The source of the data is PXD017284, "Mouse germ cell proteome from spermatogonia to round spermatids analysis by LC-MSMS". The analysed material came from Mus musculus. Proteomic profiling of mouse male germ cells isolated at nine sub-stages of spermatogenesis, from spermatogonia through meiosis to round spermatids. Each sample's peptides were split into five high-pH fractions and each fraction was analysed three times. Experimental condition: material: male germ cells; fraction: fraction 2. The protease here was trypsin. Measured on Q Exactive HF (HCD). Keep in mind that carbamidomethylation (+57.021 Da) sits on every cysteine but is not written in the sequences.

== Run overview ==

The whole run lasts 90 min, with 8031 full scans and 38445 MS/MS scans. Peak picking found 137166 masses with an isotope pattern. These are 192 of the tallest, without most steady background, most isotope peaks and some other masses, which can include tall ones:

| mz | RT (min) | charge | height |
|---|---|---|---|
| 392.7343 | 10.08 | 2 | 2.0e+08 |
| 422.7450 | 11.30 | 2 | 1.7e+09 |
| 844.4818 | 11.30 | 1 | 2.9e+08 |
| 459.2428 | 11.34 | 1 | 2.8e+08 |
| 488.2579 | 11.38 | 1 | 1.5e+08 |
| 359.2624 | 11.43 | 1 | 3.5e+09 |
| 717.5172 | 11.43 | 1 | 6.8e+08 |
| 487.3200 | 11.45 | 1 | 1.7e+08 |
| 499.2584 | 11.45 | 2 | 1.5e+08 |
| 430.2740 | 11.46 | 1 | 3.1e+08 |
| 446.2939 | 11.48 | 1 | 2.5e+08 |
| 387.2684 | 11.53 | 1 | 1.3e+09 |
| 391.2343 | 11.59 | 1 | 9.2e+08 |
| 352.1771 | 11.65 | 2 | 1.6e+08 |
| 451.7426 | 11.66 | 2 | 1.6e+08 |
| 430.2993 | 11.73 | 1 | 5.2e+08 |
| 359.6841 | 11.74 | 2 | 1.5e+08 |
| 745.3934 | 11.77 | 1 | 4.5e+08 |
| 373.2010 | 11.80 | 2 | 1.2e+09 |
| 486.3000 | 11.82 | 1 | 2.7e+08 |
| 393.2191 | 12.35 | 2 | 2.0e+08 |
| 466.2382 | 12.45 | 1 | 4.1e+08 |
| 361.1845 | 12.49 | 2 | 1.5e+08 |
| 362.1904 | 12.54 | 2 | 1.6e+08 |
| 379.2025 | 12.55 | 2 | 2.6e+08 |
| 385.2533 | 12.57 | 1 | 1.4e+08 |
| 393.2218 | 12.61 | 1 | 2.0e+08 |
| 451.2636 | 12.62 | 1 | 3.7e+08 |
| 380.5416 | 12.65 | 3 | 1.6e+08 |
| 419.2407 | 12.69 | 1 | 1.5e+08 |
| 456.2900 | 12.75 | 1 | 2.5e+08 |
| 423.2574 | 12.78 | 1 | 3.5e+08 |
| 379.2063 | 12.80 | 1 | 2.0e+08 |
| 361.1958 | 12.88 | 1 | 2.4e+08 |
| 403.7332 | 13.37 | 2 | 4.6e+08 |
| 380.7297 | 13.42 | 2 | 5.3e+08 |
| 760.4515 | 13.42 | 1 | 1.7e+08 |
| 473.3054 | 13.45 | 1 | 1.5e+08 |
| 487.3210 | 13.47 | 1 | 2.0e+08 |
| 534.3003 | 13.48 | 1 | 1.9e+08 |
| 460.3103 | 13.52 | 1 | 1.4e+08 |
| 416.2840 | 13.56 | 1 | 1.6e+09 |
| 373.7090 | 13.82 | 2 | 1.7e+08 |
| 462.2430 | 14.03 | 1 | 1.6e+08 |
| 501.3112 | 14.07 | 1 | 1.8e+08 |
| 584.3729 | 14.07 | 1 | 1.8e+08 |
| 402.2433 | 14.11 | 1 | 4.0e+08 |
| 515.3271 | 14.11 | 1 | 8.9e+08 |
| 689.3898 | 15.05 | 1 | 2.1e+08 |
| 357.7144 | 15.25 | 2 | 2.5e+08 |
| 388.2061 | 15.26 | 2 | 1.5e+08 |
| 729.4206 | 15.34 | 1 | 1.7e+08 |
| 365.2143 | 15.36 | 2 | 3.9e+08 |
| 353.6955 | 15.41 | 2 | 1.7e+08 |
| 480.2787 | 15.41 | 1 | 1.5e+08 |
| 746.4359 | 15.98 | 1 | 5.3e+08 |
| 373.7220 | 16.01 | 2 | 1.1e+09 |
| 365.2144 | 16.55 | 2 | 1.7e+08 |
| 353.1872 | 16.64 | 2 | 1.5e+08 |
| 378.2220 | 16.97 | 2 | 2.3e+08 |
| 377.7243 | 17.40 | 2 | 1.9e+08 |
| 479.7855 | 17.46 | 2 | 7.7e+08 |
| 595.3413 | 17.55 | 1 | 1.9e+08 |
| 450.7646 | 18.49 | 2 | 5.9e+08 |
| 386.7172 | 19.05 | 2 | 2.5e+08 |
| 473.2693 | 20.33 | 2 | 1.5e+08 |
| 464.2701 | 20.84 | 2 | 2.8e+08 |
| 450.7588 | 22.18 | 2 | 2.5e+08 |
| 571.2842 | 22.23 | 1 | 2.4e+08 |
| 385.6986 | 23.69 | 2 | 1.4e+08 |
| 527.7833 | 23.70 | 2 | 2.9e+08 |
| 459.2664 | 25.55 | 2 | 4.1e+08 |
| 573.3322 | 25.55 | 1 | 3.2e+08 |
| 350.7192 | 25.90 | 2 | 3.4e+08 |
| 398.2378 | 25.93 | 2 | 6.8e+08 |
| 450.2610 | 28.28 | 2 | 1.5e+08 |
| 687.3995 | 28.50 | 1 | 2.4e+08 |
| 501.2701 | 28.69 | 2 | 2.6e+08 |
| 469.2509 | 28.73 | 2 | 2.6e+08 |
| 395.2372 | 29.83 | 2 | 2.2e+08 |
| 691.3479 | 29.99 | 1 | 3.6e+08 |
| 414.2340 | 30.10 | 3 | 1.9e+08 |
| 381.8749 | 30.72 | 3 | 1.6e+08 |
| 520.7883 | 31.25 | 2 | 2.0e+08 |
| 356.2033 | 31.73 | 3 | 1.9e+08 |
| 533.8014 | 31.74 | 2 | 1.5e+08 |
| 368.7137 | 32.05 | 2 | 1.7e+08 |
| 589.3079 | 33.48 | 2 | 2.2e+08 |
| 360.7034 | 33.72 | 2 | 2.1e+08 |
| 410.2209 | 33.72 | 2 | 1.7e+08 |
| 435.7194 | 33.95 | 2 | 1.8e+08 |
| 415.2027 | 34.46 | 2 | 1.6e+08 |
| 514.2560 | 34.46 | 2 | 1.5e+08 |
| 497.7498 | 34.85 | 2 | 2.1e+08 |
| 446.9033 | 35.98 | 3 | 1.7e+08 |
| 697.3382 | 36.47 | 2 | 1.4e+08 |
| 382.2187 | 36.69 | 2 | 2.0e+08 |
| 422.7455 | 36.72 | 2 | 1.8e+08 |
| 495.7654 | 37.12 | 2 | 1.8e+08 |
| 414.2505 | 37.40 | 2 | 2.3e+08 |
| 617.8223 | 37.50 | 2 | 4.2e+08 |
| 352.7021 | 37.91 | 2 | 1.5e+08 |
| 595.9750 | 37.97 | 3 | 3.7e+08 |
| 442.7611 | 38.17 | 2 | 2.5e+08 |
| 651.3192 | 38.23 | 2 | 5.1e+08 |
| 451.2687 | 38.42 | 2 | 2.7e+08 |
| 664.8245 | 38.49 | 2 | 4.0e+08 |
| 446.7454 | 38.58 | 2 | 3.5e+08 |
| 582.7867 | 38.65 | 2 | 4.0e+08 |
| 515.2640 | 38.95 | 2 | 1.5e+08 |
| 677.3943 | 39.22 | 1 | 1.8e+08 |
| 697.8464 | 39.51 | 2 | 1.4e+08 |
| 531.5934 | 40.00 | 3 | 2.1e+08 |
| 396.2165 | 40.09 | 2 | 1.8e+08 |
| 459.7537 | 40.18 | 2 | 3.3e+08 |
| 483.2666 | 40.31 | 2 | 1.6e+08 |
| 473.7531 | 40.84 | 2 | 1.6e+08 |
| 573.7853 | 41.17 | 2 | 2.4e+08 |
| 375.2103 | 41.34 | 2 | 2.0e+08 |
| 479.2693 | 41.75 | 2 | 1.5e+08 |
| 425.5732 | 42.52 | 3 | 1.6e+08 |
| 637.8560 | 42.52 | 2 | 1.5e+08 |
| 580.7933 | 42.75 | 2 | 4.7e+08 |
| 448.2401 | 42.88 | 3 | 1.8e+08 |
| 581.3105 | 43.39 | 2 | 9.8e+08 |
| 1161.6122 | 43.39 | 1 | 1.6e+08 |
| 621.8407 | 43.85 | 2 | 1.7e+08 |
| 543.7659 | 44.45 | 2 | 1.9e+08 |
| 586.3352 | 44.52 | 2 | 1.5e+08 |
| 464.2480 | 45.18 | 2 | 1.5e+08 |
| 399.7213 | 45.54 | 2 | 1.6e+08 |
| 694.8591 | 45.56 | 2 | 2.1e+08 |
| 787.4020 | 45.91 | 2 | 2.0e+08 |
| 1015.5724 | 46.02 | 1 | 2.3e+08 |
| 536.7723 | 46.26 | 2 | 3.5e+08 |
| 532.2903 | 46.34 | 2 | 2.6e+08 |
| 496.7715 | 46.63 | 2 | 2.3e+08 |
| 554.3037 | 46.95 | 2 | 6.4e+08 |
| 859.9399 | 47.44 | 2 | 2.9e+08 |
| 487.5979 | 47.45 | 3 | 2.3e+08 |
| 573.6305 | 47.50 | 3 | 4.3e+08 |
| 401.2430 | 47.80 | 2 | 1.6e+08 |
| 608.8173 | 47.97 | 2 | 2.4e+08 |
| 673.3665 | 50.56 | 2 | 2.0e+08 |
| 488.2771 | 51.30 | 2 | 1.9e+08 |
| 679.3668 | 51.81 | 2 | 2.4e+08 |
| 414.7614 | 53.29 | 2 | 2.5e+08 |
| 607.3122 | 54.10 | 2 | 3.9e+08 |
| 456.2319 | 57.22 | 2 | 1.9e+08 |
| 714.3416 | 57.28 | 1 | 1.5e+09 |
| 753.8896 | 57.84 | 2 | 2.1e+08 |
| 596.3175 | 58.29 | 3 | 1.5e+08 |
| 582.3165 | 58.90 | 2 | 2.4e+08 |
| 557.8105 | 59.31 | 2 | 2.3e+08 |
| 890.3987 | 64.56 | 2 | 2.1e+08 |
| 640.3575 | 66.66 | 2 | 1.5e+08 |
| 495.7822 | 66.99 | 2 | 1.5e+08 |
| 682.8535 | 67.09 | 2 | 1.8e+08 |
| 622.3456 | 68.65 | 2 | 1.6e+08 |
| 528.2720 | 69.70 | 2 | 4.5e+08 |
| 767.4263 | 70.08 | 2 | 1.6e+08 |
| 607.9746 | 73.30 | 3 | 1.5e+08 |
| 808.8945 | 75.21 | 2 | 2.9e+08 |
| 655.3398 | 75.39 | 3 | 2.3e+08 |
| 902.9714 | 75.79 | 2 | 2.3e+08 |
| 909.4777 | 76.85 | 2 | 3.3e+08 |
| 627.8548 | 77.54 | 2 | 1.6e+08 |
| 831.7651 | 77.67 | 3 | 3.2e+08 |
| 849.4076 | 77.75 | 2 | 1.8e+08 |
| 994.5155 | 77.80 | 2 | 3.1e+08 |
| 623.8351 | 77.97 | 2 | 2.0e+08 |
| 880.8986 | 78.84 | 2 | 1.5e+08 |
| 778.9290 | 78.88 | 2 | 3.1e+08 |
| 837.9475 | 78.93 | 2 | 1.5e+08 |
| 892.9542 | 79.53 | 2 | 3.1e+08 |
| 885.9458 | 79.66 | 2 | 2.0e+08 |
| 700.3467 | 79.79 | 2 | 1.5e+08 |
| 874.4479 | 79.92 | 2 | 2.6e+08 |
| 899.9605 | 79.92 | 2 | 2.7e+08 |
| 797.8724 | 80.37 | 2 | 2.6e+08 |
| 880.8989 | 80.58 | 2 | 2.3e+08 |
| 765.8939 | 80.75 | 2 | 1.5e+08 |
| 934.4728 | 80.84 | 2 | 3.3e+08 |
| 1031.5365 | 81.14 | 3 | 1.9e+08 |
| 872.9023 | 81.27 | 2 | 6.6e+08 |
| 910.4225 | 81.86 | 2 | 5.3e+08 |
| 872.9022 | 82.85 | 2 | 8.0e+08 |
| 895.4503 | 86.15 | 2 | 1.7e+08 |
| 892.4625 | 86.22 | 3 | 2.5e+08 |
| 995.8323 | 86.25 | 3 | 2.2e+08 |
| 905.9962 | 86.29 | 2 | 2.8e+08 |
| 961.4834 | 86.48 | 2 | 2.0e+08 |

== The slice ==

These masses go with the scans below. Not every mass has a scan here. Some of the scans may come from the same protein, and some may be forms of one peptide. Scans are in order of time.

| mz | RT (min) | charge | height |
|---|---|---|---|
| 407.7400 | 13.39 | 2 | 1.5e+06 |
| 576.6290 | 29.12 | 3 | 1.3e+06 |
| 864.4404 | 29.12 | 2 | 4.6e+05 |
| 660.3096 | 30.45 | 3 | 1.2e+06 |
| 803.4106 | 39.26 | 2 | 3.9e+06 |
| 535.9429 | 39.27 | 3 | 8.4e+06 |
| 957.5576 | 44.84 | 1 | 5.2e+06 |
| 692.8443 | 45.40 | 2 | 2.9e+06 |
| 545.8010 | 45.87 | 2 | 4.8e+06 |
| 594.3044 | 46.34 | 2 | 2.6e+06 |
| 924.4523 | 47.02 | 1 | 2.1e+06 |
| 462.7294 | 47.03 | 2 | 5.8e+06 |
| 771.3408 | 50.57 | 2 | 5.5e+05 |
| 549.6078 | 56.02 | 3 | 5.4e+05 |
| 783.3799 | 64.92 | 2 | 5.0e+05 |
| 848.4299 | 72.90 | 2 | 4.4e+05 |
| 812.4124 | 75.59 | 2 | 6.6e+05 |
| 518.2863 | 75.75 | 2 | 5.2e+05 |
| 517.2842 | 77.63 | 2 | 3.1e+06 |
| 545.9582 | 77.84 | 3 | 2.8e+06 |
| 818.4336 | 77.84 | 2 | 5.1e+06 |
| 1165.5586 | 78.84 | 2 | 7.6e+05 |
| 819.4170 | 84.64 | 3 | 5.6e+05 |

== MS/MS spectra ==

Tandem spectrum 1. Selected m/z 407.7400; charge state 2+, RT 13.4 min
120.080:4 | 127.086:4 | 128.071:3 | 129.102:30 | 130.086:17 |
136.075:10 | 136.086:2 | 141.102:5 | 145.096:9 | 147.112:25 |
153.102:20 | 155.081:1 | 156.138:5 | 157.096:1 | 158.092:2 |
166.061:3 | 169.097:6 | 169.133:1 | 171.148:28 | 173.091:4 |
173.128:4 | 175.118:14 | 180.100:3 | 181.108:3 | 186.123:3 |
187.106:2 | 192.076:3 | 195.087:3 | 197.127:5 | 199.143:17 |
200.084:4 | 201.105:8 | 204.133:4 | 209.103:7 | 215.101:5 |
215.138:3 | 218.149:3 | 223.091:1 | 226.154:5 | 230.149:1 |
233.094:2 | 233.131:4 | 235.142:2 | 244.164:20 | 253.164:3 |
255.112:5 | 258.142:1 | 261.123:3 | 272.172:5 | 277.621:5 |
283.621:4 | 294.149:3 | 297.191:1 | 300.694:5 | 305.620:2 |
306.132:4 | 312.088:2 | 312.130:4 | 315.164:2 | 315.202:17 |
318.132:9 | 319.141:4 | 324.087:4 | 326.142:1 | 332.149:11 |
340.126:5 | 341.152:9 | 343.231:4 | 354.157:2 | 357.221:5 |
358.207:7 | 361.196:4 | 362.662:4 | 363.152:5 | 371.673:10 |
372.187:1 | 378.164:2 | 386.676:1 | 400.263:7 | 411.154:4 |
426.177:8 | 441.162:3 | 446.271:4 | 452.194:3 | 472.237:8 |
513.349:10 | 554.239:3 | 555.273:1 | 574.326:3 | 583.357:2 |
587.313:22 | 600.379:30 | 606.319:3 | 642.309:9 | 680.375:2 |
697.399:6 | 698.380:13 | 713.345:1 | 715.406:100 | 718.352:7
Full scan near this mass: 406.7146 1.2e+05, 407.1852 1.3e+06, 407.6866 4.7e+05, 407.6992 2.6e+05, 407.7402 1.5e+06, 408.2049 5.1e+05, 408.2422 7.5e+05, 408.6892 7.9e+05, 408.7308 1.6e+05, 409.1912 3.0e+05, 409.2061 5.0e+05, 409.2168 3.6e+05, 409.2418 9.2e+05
Match: VSEVKPR, 0.40; else VSDLKPR, 0.20
Fragments explained for the first candidate:
y1-NH3: 158.092
b2-H2O: 169.097
y1: 175.118
b2: 187.106
y2: 272.172
y6^2+: 358.207
y3: 400.263
y6-H2O: 697.399
y6-NH3: 698.380
y6: 715.406

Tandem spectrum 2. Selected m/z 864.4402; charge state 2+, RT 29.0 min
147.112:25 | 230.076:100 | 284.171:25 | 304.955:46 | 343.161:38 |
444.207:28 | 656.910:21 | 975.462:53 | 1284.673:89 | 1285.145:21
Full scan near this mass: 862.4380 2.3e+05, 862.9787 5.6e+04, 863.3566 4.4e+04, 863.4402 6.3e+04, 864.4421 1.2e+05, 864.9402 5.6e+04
Match: DNITPLVHSGNPQAHK, 0.90
Peaks accounted for:
y1: 147.112
b2: 230.076
y2: 284.171
b3: 343.161
b4: 444.207
y9: 975.462
y12: 1284.673

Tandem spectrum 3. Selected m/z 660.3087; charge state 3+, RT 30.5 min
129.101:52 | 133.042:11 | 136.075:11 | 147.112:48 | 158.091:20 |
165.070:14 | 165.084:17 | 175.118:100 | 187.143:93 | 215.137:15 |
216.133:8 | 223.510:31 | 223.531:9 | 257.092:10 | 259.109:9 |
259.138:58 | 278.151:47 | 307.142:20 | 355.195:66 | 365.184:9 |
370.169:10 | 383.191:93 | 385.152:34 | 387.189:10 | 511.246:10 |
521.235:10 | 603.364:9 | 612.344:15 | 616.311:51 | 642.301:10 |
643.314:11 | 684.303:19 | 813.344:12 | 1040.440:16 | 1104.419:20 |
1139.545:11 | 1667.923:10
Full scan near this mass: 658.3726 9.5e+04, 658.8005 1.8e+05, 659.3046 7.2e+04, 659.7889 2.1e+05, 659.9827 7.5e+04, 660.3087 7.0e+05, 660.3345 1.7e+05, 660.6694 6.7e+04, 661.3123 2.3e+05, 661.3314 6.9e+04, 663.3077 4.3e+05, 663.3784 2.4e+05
Match: unidentified

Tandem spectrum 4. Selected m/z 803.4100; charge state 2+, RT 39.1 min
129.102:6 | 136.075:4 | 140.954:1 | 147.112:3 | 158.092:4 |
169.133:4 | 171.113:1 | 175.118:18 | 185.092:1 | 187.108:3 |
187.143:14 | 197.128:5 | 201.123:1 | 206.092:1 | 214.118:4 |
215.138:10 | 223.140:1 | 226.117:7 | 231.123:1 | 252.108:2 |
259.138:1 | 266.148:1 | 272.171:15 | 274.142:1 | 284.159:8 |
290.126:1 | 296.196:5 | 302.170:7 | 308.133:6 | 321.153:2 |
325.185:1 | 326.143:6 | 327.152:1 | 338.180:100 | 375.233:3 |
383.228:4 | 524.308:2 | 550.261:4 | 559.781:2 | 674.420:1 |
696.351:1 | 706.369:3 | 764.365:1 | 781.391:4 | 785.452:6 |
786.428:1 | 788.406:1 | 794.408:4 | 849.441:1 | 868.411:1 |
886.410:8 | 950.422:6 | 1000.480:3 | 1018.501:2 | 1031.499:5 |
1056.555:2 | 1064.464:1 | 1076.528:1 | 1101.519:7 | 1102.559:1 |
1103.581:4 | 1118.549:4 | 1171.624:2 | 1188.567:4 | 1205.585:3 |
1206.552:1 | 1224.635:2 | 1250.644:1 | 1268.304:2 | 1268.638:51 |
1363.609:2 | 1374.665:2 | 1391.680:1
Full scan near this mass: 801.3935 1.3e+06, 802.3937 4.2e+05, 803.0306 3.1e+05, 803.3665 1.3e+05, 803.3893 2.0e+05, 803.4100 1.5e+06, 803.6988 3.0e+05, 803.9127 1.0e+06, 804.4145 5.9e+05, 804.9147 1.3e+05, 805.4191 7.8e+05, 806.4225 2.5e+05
Match: TLSVSPSVERPDYR, 0.99
Peaks accounted for:
imm. Y: 136.075
y1-NH3: 158.092
y1: 175.118
int SP: 185.092
int SV: 187.108
a2: 187.143
b2-H2O: 197.128
int LS: 201.123
b2: 215.138
b3-H2O: 284.159
b3: 302.170
y2-NH3: 321.153
y2: 338.180
b4-H2O: 383.228
y4: 550.261
y9^2+: 559.781
y12^2+: 696.351
y5: 706.369
parent-H2O^2+: 794.408
b10: 1056.555
y9-NH3: 1101.519
y9: 1118.549
y10-NH3: 1188.567
y10: 1205.585
b12-H2O: 1250.644
b12: 1268.638
y12-NH3: 1374.665
y12: 1391.680

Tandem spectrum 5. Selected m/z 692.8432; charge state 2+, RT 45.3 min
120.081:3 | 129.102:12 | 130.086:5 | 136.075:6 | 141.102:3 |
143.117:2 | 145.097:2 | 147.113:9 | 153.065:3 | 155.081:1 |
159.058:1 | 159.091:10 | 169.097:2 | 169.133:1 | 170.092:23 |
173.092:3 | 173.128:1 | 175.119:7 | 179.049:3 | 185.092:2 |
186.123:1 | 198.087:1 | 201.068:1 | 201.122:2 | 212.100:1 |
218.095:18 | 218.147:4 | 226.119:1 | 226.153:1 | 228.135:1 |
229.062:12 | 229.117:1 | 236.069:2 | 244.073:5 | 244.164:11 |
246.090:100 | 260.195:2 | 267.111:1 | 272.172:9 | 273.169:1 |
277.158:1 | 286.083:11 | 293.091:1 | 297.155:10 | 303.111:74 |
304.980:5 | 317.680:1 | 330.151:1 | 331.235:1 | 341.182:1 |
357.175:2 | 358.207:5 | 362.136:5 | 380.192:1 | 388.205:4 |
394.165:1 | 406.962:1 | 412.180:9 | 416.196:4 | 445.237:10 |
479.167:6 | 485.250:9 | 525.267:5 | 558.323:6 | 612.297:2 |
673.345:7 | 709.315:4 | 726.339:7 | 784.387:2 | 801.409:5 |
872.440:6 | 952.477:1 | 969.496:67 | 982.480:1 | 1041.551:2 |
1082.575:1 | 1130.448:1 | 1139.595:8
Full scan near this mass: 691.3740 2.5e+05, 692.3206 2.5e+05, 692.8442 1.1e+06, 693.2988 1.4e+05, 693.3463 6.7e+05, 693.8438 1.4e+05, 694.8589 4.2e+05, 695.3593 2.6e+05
Match: NMGLPAQDLSNPK, 0.99
Peaks accounted for:
y1-H2O: 129.102
y1-NH3: 130.086
int PA-CO: 141.102
y1: 147.113
int PA: 169.097
int LS-CO: 173.128
int LS: 201.122
int NP: 212.100
a2: 218.095
y2-H2O: 226.153
b2-NH3: 229.062
int DL: 229.117
y2: 244.164
b2: 246.090
b3-NH3: 286.083
int PAQ: 297.155
b3: 303.111
y3-NH3: 341.182
int QDL: 357.175
y3: 358.207
int PAQD: 412.180
b4: 416.196
y4: 445.237
y9^2+: 485.250
int PAQDL: 525.267
y5: 558.323
int PAQDLS: 612.297
y6: 673.345
y7-NH3: 784.387
y7: 801.409
y8: 872.440
y9-NH3: 952.477
y9: 969.496
y10: 1082.575
y11: 1139.595

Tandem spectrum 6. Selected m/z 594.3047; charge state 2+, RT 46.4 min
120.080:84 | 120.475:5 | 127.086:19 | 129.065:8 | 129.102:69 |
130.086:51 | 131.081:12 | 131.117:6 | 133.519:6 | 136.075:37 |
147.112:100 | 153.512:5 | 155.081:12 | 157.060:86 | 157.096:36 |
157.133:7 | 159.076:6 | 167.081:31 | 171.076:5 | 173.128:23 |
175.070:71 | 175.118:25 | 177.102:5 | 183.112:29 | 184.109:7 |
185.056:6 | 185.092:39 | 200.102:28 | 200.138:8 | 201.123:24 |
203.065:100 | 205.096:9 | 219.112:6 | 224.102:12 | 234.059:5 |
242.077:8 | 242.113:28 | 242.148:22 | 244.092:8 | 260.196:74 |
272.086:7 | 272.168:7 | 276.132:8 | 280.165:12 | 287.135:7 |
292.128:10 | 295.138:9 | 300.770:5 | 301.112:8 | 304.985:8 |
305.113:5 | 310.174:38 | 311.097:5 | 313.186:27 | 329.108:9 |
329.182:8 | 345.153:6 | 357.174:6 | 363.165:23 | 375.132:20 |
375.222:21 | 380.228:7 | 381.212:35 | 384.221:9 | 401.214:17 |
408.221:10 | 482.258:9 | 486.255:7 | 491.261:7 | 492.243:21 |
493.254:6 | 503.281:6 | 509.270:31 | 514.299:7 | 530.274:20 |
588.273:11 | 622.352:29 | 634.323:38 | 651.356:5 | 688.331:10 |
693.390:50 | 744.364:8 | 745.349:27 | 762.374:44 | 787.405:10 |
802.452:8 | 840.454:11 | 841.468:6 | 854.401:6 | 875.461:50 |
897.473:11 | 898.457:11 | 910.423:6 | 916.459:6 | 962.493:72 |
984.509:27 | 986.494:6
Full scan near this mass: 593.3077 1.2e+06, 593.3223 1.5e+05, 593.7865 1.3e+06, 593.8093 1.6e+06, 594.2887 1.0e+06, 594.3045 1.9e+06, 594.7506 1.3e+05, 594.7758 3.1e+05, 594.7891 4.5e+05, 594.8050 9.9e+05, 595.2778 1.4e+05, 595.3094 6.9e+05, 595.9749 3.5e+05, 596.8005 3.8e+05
Match: AGPSLQMQDLK, 0.99
Peaks accounted for:
b2: 129.065
y1-H2O: 129.102
y1-NH3: 130.086
y1: 147.112
int GPS-H2O: 224.102
int GPS: 242.113
y2: 260.196
b4-H2O: 295.138
int SLQ: 329.182
int QDL: 357.174
int MQD: 375.132
y3: 375.222
b5-H2O: 408.221
y4-NH3: 486.255
y4: 503.281
y9^2+: 530.274
y5: 634.323
y6-H2O: 744.364
y6-NH3: 745.349
y6: 762.374
y7: 875.461
y8: 962.493
Likely interfering peptide: SDSGFAIQAYK, 2+, precursor 593.79. Ions: b2 203.065, y2 310.174, y3 381.212, y4 509.270, y5 622.352, y6 693.390, y7 840.454, y8 897.473, y9 984.509

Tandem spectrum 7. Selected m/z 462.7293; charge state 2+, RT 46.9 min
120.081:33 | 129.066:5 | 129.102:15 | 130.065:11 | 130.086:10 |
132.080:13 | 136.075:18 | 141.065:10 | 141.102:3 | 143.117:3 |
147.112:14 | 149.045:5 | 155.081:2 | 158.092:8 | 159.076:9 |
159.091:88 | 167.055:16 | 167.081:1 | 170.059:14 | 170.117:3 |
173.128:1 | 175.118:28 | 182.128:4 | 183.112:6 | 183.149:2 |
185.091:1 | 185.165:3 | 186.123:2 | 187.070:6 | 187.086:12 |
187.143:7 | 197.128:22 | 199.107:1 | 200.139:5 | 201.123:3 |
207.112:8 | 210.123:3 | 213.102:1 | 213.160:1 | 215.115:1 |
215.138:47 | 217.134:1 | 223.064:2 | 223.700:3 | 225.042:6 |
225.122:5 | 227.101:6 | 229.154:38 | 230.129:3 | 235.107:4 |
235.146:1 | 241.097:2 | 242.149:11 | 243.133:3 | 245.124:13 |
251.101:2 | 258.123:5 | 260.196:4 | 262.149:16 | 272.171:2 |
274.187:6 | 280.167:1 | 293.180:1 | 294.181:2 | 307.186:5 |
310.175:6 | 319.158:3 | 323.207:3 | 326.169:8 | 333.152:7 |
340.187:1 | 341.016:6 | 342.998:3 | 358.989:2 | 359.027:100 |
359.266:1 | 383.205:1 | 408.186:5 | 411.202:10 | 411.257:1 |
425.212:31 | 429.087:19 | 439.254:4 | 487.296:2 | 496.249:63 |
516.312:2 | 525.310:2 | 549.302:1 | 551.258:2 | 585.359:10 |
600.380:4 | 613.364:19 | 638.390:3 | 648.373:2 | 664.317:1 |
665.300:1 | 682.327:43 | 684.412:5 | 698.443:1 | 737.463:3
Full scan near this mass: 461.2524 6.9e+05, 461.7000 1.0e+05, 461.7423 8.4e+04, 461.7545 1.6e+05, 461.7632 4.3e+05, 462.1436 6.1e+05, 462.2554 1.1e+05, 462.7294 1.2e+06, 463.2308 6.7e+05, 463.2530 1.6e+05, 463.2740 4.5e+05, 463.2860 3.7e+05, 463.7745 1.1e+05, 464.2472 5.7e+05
Match: ELWAYSR, 0.99
Peaks accounted for:
imm. Y: 136.075
y1-NH3: 158.092
imm. W: 159.091
y1: 175.118
int AY-CO: 207.112
a2: 215.138
b2-H2O: 225.122
int WA-CO: 230.129
int AY: 235.107
b2: 243.133
y2-NH3: 245.124
int YS: 251.101
int WA: 258.123
y2: 262.149
y5-NH3^2+: 333.152
y3-NH3: 408.186
b3-H2O: 411.202
y3: 425.212
y4: 496.249
y5-H2O: 664.317
y5-NH3: 665.300
y5: 682.327

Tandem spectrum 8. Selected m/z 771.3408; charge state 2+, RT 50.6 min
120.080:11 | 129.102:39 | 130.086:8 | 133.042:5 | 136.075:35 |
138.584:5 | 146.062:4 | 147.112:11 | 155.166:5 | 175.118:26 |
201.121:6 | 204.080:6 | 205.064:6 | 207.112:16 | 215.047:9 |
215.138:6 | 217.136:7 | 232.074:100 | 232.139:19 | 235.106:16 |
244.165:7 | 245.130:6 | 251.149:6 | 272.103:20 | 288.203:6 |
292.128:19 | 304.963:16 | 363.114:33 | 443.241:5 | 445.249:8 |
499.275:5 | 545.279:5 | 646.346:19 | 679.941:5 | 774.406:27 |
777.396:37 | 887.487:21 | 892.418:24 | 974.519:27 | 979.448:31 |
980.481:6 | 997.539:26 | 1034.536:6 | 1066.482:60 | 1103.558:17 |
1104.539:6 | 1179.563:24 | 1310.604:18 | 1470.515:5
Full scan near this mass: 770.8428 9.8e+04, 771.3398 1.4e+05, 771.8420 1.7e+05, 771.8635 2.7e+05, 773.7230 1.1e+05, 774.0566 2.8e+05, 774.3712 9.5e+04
Match: ACMLSSN[+0.9840]GFQNVGR, 0.99
Peaks accounted for:
imm. F: 120.080
imm. C(cam): 133.042
y1: 175.118
int LS: 201.121
a2: 204.080
int ML-CO: 217.136
b2: 232.074
y2: 232.139
int ML: 245.130
b3: 363.114
y4: 445.249
y7: 777.396
y8: 892.418
y9: 979.448
y10: 1066.482
y11: 1179.563
y12: 1310.604

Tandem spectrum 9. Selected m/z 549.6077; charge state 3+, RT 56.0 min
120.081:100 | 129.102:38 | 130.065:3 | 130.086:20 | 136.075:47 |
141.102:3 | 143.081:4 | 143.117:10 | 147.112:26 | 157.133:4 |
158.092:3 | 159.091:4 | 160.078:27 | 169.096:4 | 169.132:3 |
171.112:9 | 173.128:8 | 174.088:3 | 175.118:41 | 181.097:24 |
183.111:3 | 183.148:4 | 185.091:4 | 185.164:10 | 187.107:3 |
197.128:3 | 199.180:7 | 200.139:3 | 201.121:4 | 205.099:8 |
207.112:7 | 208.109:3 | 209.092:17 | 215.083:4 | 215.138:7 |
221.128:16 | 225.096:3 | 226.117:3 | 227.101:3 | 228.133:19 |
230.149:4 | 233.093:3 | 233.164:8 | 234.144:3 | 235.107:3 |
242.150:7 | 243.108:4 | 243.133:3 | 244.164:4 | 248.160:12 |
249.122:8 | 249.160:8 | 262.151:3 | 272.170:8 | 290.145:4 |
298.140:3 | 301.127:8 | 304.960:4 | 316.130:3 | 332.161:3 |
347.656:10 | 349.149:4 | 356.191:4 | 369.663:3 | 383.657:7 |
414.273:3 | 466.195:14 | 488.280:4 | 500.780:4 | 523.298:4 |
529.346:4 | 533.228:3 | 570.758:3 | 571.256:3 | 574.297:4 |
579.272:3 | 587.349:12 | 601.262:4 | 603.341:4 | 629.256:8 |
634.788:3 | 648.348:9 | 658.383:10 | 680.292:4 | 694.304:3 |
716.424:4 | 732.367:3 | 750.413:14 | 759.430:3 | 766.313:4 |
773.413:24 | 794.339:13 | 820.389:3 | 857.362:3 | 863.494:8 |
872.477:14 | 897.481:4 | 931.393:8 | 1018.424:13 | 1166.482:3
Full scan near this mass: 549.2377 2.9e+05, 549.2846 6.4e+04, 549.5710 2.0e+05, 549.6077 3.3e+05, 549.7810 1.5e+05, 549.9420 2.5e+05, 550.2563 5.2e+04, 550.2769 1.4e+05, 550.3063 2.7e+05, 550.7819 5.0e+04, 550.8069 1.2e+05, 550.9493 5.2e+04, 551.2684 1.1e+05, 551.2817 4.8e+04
Match: QPEEYHFLNQITK, 0.99
Peaks accounted for:
imm. F: 120.081
y1-H2O: 129.102
y1-NH3: 130.086
imm. Y: 136.075
y1: 147.112
b2-H2O: 208.109
b2-NH3: 209.092
b2: 226.117
y2-H2O: 230.149
y2: 248.160
int LNQ: 356.191
b6-H2O^2+: 383.657
b7^2+: 466.195
y8^2+: 500.780
b9-H2O^2+: 570.758
b9-NH3^2+: 571.256
y5: 603.341
b5-H2O: 629.256
b10-H2O^2+: 634.788
y6: 716.424
b6-H2O: 766.313
y7: 863.494
b7: 931.393

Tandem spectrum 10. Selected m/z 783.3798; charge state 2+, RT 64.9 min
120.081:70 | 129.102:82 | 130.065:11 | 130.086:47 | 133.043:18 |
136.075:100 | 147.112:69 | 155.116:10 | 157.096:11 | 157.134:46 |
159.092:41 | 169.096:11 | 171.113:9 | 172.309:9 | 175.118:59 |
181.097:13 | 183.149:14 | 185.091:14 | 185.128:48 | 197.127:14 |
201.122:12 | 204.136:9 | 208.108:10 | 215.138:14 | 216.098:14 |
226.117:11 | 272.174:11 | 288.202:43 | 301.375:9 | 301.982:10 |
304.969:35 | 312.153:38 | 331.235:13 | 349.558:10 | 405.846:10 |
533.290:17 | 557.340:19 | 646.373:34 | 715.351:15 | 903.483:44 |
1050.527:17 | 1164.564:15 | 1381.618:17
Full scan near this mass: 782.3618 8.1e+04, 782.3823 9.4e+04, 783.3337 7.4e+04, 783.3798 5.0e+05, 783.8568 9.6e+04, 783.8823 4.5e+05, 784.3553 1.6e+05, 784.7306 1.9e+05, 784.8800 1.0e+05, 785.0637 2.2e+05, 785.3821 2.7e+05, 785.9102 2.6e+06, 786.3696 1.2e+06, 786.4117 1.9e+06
Match: IAGCNFEQLSN[+0.9840]AIK, 0.98
Peaks accounted for:
imm. F: 120.081
y1-H2O: 129.102
y1-NH3: 130.086
imm. C(cam): 133.043
y1: 147.112
a2: 157.134
b2: 185.128
y3: 331.235
y5: 533.290
y6: 646.373
y8: 903.483
y9: 1050.527
y12: 1381.618

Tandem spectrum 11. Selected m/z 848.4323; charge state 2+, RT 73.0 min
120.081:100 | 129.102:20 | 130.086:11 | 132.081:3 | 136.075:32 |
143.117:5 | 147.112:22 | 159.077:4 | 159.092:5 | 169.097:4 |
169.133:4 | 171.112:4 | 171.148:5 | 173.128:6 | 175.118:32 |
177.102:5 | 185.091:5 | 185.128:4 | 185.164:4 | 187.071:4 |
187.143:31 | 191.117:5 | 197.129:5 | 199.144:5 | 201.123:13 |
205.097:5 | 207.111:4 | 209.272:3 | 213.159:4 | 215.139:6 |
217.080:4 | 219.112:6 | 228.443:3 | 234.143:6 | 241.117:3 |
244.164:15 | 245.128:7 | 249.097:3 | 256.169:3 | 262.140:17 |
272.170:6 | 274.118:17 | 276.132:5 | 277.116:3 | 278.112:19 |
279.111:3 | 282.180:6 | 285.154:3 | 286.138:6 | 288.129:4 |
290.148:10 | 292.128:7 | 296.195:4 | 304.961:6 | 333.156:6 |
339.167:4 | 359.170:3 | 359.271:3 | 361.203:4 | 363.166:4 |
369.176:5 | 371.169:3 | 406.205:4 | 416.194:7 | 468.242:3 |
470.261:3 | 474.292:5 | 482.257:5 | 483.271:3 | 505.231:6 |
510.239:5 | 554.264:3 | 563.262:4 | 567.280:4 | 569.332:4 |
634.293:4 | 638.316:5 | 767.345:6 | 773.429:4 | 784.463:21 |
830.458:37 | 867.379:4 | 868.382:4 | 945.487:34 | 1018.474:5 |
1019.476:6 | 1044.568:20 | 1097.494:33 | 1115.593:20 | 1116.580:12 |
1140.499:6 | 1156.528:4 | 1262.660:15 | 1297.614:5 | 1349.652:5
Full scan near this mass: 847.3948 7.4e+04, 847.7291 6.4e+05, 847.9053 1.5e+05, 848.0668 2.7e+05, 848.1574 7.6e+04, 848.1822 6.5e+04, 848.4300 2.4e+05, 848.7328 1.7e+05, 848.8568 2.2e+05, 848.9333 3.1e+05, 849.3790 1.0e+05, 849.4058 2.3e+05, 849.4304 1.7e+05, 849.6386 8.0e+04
Match: AAFGSFAVN[+0.9840]GPTTLVDK, 0.99
Peaks accounted for:
imm. F: 120.081
y1-H2O: 129.102
y1-NH3: 130.086
y1: 147.112
y2: 262.140
int FGS-H2O: 274.118
int AFG: 276.132
int AVN[+0.9840]: 286.138
b3: 290.148
int FGS: 292.128
y3: 361.203
int AFGS: 363.166
int VN[+0.9840]GP: 369.176
b5-H2O: 416.194
y4: 474.292
b6-H2O: 563.262
b7-H2O: 634.293
y7: 773.429
y8: 830.458
y9: 945.487
y11: 1115.593
y12: 1262.660

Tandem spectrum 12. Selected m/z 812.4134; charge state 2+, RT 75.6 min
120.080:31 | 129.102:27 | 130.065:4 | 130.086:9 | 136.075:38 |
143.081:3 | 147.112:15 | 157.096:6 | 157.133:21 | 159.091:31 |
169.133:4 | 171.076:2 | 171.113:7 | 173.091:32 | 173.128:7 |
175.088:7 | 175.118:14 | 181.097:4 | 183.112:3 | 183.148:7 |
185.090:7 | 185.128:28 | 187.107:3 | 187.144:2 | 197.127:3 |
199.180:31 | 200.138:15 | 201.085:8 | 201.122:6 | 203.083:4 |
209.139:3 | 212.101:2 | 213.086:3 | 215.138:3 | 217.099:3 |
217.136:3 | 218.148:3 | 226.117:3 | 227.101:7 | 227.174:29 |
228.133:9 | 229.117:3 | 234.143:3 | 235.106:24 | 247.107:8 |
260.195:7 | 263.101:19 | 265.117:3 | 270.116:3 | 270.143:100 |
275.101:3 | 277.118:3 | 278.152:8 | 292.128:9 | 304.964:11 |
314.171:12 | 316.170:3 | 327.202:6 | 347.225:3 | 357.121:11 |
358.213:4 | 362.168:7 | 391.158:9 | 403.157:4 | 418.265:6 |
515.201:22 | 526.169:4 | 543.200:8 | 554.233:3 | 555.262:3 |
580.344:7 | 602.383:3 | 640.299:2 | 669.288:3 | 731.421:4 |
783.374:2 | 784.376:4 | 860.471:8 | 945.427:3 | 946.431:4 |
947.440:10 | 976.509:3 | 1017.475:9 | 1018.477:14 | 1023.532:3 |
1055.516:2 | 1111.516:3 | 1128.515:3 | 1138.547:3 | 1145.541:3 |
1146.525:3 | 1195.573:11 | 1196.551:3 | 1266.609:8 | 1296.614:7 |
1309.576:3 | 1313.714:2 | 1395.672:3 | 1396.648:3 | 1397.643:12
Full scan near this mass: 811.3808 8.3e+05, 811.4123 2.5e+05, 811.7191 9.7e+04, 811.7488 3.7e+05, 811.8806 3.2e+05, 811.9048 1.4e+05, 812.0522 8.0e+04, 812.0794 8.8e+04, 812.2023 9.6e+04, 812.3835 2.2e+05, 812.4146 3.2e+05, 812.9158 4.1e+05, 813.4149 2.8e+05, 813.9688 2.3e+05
Match: LIMAGN[+0.9840]YEEALSIAK, 0.99
Peaks accounted for:
y1-H2O: 129.102
y1-NH3: 130.086
imm. Y: 136.075
y1: 147.112
a2: 199.180
y2-H2O: 200.138
y2-NH3: 201.122
y2: 218.148
b2: 227.174
int EAL: 314.171
b3: 358.213
y4: 418.265
y6: 602.383
y7: 731.421
y8: 860.471
y9: 1023.532
y10: 1138.547
y11: 1195.573
y12: 1266.609
y13: 1397.643

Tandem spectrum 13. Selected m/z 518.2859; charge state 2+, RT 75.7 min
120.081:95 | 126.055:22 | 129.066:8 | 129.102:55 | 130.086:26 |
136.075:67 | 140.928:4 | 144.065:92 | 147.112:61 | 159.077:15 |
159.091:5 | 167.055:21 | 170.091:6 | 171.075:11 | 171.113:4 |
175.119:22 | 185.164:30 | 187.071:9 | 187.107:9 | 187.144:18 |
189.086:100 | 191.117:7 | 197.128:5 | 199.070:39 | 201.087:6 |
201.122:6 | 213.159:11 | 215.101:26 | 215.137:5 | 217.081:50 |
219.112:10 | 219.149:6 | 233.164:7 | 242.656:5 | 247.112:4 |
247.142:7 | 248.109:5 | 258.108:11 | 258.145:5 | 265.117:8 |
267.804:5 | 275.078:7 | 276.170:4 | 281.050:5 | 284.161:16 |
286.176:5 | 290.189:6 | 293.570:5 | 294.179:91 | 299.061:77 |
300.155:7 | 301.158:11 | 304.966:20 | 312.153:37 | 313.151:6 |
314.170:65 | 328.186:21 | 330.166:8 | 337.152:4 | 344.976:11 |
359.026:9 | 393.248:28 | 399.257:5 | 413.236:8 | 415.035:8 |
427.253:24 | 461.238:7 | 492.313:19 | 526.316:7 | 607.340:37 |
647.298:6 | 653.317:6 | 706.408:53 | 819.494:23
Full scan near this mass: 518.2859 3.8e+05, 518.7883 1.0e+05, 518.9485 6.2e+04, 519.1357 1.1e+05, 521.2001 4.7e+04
Match: DTLVDVVFK, 0.99
Peaks accounted for:
imm. F: 120.081
y1-H2O: 129.102
y1-NH3: 130.086
y1: 147.112
int LV-CO: 185.164
int VD-CO: 187.107
int TL-CO: 187.144
a2: 189.086
int TL-H2O: 197.128
b2-H2O: 199.070
int LV: 213.159
int VD: 215.101
int TL: 215.137
b2: 217.081
int VF-CO: 219.149
int VF: 247.142
y2-H2O: 276.170
y2: 294.179
b3-H2O: 312.153
int VDV: 314.170
int LVD: 328.186
b3: 330.166
y3: 393.248
int VDVV: 413.236
int LVDV: 427.253
int DVVF: 461.238
y4: 492.313
y5: 607.340
y6: 706.408
y7: 819.494

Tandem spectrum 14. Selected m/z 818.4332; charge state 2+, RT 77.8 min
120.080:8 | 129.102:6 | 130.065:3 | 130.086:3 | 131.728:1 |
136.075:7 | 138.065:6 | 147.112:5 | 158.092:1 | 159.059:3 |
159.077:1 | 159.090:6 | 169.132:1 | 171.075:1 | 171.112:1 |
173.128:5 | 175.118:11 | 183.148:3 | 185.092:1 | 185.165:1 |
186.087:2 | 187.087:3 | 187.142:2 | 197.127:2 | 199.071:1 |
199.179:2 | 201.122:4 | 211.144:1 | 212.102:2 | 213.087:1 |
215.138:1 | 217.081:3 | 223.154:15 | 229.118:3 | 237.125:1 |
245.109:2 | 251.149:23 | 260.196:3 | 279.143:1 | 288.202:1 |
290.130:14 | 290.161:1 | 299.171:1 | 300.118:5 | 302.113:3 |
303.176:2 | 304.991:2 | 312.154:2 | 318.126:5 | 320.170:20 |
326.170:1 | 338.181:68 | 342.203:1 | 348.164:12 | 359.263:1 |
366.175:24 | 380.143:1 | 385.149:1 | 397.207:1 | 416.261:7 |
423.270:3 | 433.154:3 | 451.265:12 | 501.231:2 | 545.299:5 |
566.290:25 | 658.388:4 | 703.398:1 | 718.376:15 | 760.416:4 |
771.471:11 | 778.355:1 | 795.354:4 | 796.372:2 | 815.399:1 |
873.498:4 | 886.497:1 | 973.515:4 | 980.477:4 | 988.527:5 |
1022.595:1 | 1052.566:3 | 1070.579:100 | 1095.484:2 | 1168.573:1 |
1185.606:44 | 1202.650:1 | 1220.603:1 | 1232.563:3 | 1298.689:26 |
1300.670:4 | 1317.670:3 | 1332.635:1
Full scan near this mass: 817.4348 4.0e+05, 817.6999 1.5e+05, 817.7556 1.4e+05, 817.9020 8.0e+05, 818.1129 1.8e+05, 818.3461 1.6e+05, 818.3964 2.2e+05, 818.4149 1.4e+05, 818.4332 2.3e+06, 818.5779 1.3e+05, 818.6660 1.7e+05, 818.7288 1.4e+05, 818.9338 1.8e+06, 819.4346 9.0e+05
Match: SLHLDPSDILELGAR, 0.99
Peaks accounted for:
y1-NH3: 158.092
int LG: 171.112
a2: 173.128
y1: 175.118
int PS: 185.092
b2: 201.122
int DP: 213.087
int LH-CO: 223.154
int LD: 229.118
int LH: 251.149
int DPS: 300.118
y3: 303.176
b3-H2O: 320.170
int LDP: 326.170
b3: 338.181
int DIL: 342.203
int HLD: 366.175
y4: 416.261
a4: 423.270
b4: 451.265
y5: 545.299
b5: 566.290
y6: 658.388
y13^2+: 718.376
y7: 771.471
y8: 886.497
y10-H2O: 1052.566
y10: 1070.579
y11-NH3: 1168.573
y11: 1185.606
b11: 1220.603
y12: 1298.689

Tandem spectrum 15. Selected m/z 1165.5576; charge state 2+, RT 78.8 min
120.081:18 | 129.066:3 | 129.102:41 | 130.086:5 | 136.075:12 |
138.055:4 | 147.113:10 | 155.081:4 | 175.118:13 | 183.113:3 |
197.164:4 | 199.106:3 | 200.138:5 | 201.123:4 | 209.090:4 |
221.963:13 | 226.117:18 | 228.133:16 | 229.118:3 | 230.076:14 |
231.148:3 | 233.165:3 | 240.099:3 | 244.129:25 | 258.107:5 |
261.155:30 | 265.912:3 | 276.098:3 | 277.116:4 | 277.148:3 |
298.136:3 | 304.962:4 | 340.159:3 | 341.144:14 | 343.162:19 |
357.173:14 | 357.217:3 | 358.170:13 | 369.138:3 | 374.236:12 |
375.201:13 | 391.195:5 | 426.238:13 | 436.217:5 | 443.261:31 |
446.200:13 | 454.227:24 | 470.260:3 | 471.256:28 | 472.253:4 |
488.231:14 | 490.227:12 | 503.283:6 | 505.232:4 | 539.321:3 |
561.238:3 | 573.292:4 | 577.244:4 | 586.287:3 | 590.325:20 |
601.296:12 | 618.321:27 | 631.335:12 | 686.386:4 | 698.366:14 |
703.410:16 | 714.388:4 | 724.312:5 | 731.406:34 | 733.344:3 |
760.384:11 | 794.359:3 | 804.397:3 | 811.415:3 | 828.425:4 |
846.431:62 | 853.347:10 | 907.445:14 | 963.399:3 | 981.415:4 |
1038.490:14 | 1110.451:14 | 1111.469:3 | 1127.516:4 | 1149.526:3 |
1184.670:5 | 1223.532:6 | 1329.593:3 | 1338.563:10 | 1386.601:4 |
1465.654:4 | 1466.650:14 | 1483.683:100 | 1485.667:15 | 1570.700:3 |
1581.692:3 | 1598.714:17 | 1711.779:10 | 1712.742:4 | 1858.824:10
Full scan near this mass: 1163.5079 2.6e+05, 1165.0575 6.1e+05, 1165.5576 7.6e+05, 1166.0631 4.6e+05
Match: no reliable match

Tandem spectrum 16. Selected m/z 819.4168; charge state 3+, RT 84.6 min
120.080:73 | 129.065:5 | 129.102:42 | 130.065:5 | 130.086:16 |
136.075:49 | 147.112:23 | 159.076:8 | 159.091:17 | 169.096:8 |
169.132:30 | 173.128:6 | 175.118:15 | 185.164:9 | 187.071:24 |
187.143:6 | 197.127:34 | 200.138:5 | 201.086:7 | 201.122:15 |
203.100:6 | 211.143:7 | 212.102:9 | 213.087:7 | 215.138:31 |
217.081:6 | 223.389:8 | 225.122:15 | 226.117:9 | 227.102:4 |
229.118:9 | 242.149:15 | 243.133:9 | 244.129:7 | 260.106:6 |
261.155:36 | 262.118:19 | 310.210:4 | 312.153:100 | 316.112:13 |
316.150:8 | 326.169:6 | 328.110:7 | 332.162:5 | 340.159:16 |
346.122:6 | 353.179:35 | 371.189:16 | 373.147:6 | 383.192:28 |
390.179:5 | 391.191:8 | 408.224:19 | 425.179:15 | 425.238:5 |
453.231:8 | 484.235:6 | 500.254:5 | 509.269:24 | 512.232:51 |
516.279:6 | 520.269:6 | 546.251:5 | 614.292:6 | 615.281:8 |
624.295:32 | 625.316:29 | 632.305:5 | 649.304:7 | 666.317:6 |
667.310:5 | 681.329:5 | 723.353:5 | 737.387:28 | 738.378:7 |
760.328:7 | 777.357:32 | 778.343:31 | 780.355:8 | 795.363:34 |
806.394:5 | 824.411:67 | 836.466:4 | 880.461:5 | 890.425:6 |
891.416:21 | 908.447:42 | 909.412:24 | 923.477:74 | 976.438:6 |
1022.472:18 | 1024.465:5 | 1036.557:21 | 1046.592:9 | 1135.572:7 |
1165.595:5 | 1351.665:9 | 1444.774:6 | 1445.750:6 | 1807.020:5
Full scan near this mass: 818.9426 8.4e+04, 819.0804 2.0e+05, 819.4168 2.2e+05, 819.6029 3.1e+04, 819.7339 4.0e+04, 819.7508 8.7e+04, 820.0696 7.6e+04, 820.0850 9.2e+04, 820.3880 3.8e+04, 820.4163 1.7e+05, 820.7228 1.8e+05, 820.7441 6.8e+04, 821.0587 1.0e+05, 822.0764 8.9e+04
Match: unidentified

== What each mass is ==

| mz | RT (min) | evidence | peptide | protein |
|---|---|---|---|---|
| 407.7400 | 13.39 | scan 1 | VSEVKPR (only a guess) | - |
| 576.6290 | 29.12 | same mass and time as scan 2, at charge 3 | DNITPLVHSGNPQAHK | Myo9a |
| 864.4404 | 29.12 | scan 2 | DNITPLVHSGNPQAHK | Myo9a |
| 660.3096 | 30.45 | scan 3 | unknown | - |
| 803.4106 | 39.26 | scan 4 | TLSVSPSVERPDYR | Mtr |
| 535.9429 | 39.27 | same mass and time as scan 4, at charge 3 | TLSVSPSVERPDYR | Mtr |
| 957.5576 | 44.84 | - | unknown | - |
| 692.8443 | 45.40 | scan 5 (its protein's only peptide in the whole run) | NMGLPAQDLSNPK | Tinf2 (rests on one peptide) |
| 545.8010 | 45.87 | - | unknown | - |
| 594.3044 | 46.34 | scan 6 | AGPSLQMQDLK | Pcf11 |
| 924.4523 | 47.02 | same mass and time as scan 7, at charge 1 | ELWAYSR | Mtr |
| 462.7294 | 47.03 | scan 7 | ELWAYSR | Mtr |
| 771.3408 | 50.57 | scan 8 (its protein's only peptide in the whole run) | ACMLSSN[+0.9840]GFQNVGR | Setd2 (rests on one peptide) |
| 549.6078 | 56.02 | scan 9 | QPEEYHFLNQITK | Myo9a |
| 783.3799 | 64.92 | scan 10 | IAGCNFEQLSN[+0.9840]AIK | Rnf17 |
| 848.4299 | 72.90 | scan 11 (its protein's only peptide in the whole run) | AAFGSFAVN[+0.9840]GPTTLVDK | Nup50 (rests on one peptide) |
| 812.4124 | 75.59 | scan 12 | LIMAGN[+0.9840]YEEALSIAK | Mtr |
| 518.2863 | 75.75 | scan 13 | DTLVDVVFK | Myo9a |
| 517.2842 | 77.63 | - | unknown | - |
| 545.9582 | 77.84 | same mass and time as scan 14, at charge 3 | SLHLDPSDILELGAR | Rnf17 |
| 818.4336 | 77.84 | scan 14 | SLHLDPSDILELGAR | Rnf17 |
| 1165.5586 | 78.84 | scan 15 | unknown | - |
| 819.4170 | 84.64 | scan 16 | unknown | - |

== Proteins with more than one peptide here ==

- Scans 2, 9 and 13: 3 peptides of Unconventional myosin-IXa (Myo9a, Q8C170). These scans cover residues 357-369, 1685-1700 and 1889-1897 of its 2542 residues.
- Scans 4, 7 and 12: 3 peptides of Methionine synthase (Mtr, A6H5Y3). These scans cover residues 139-152, 377-391 and 1136-1142 of its 1253 residues.
- Scans 10 and 14: 2 peptides of RING finger protein 17 (Rnf17, Q99MV7). These scans cover residues 152-165 and 480-494 of its 1640 residues.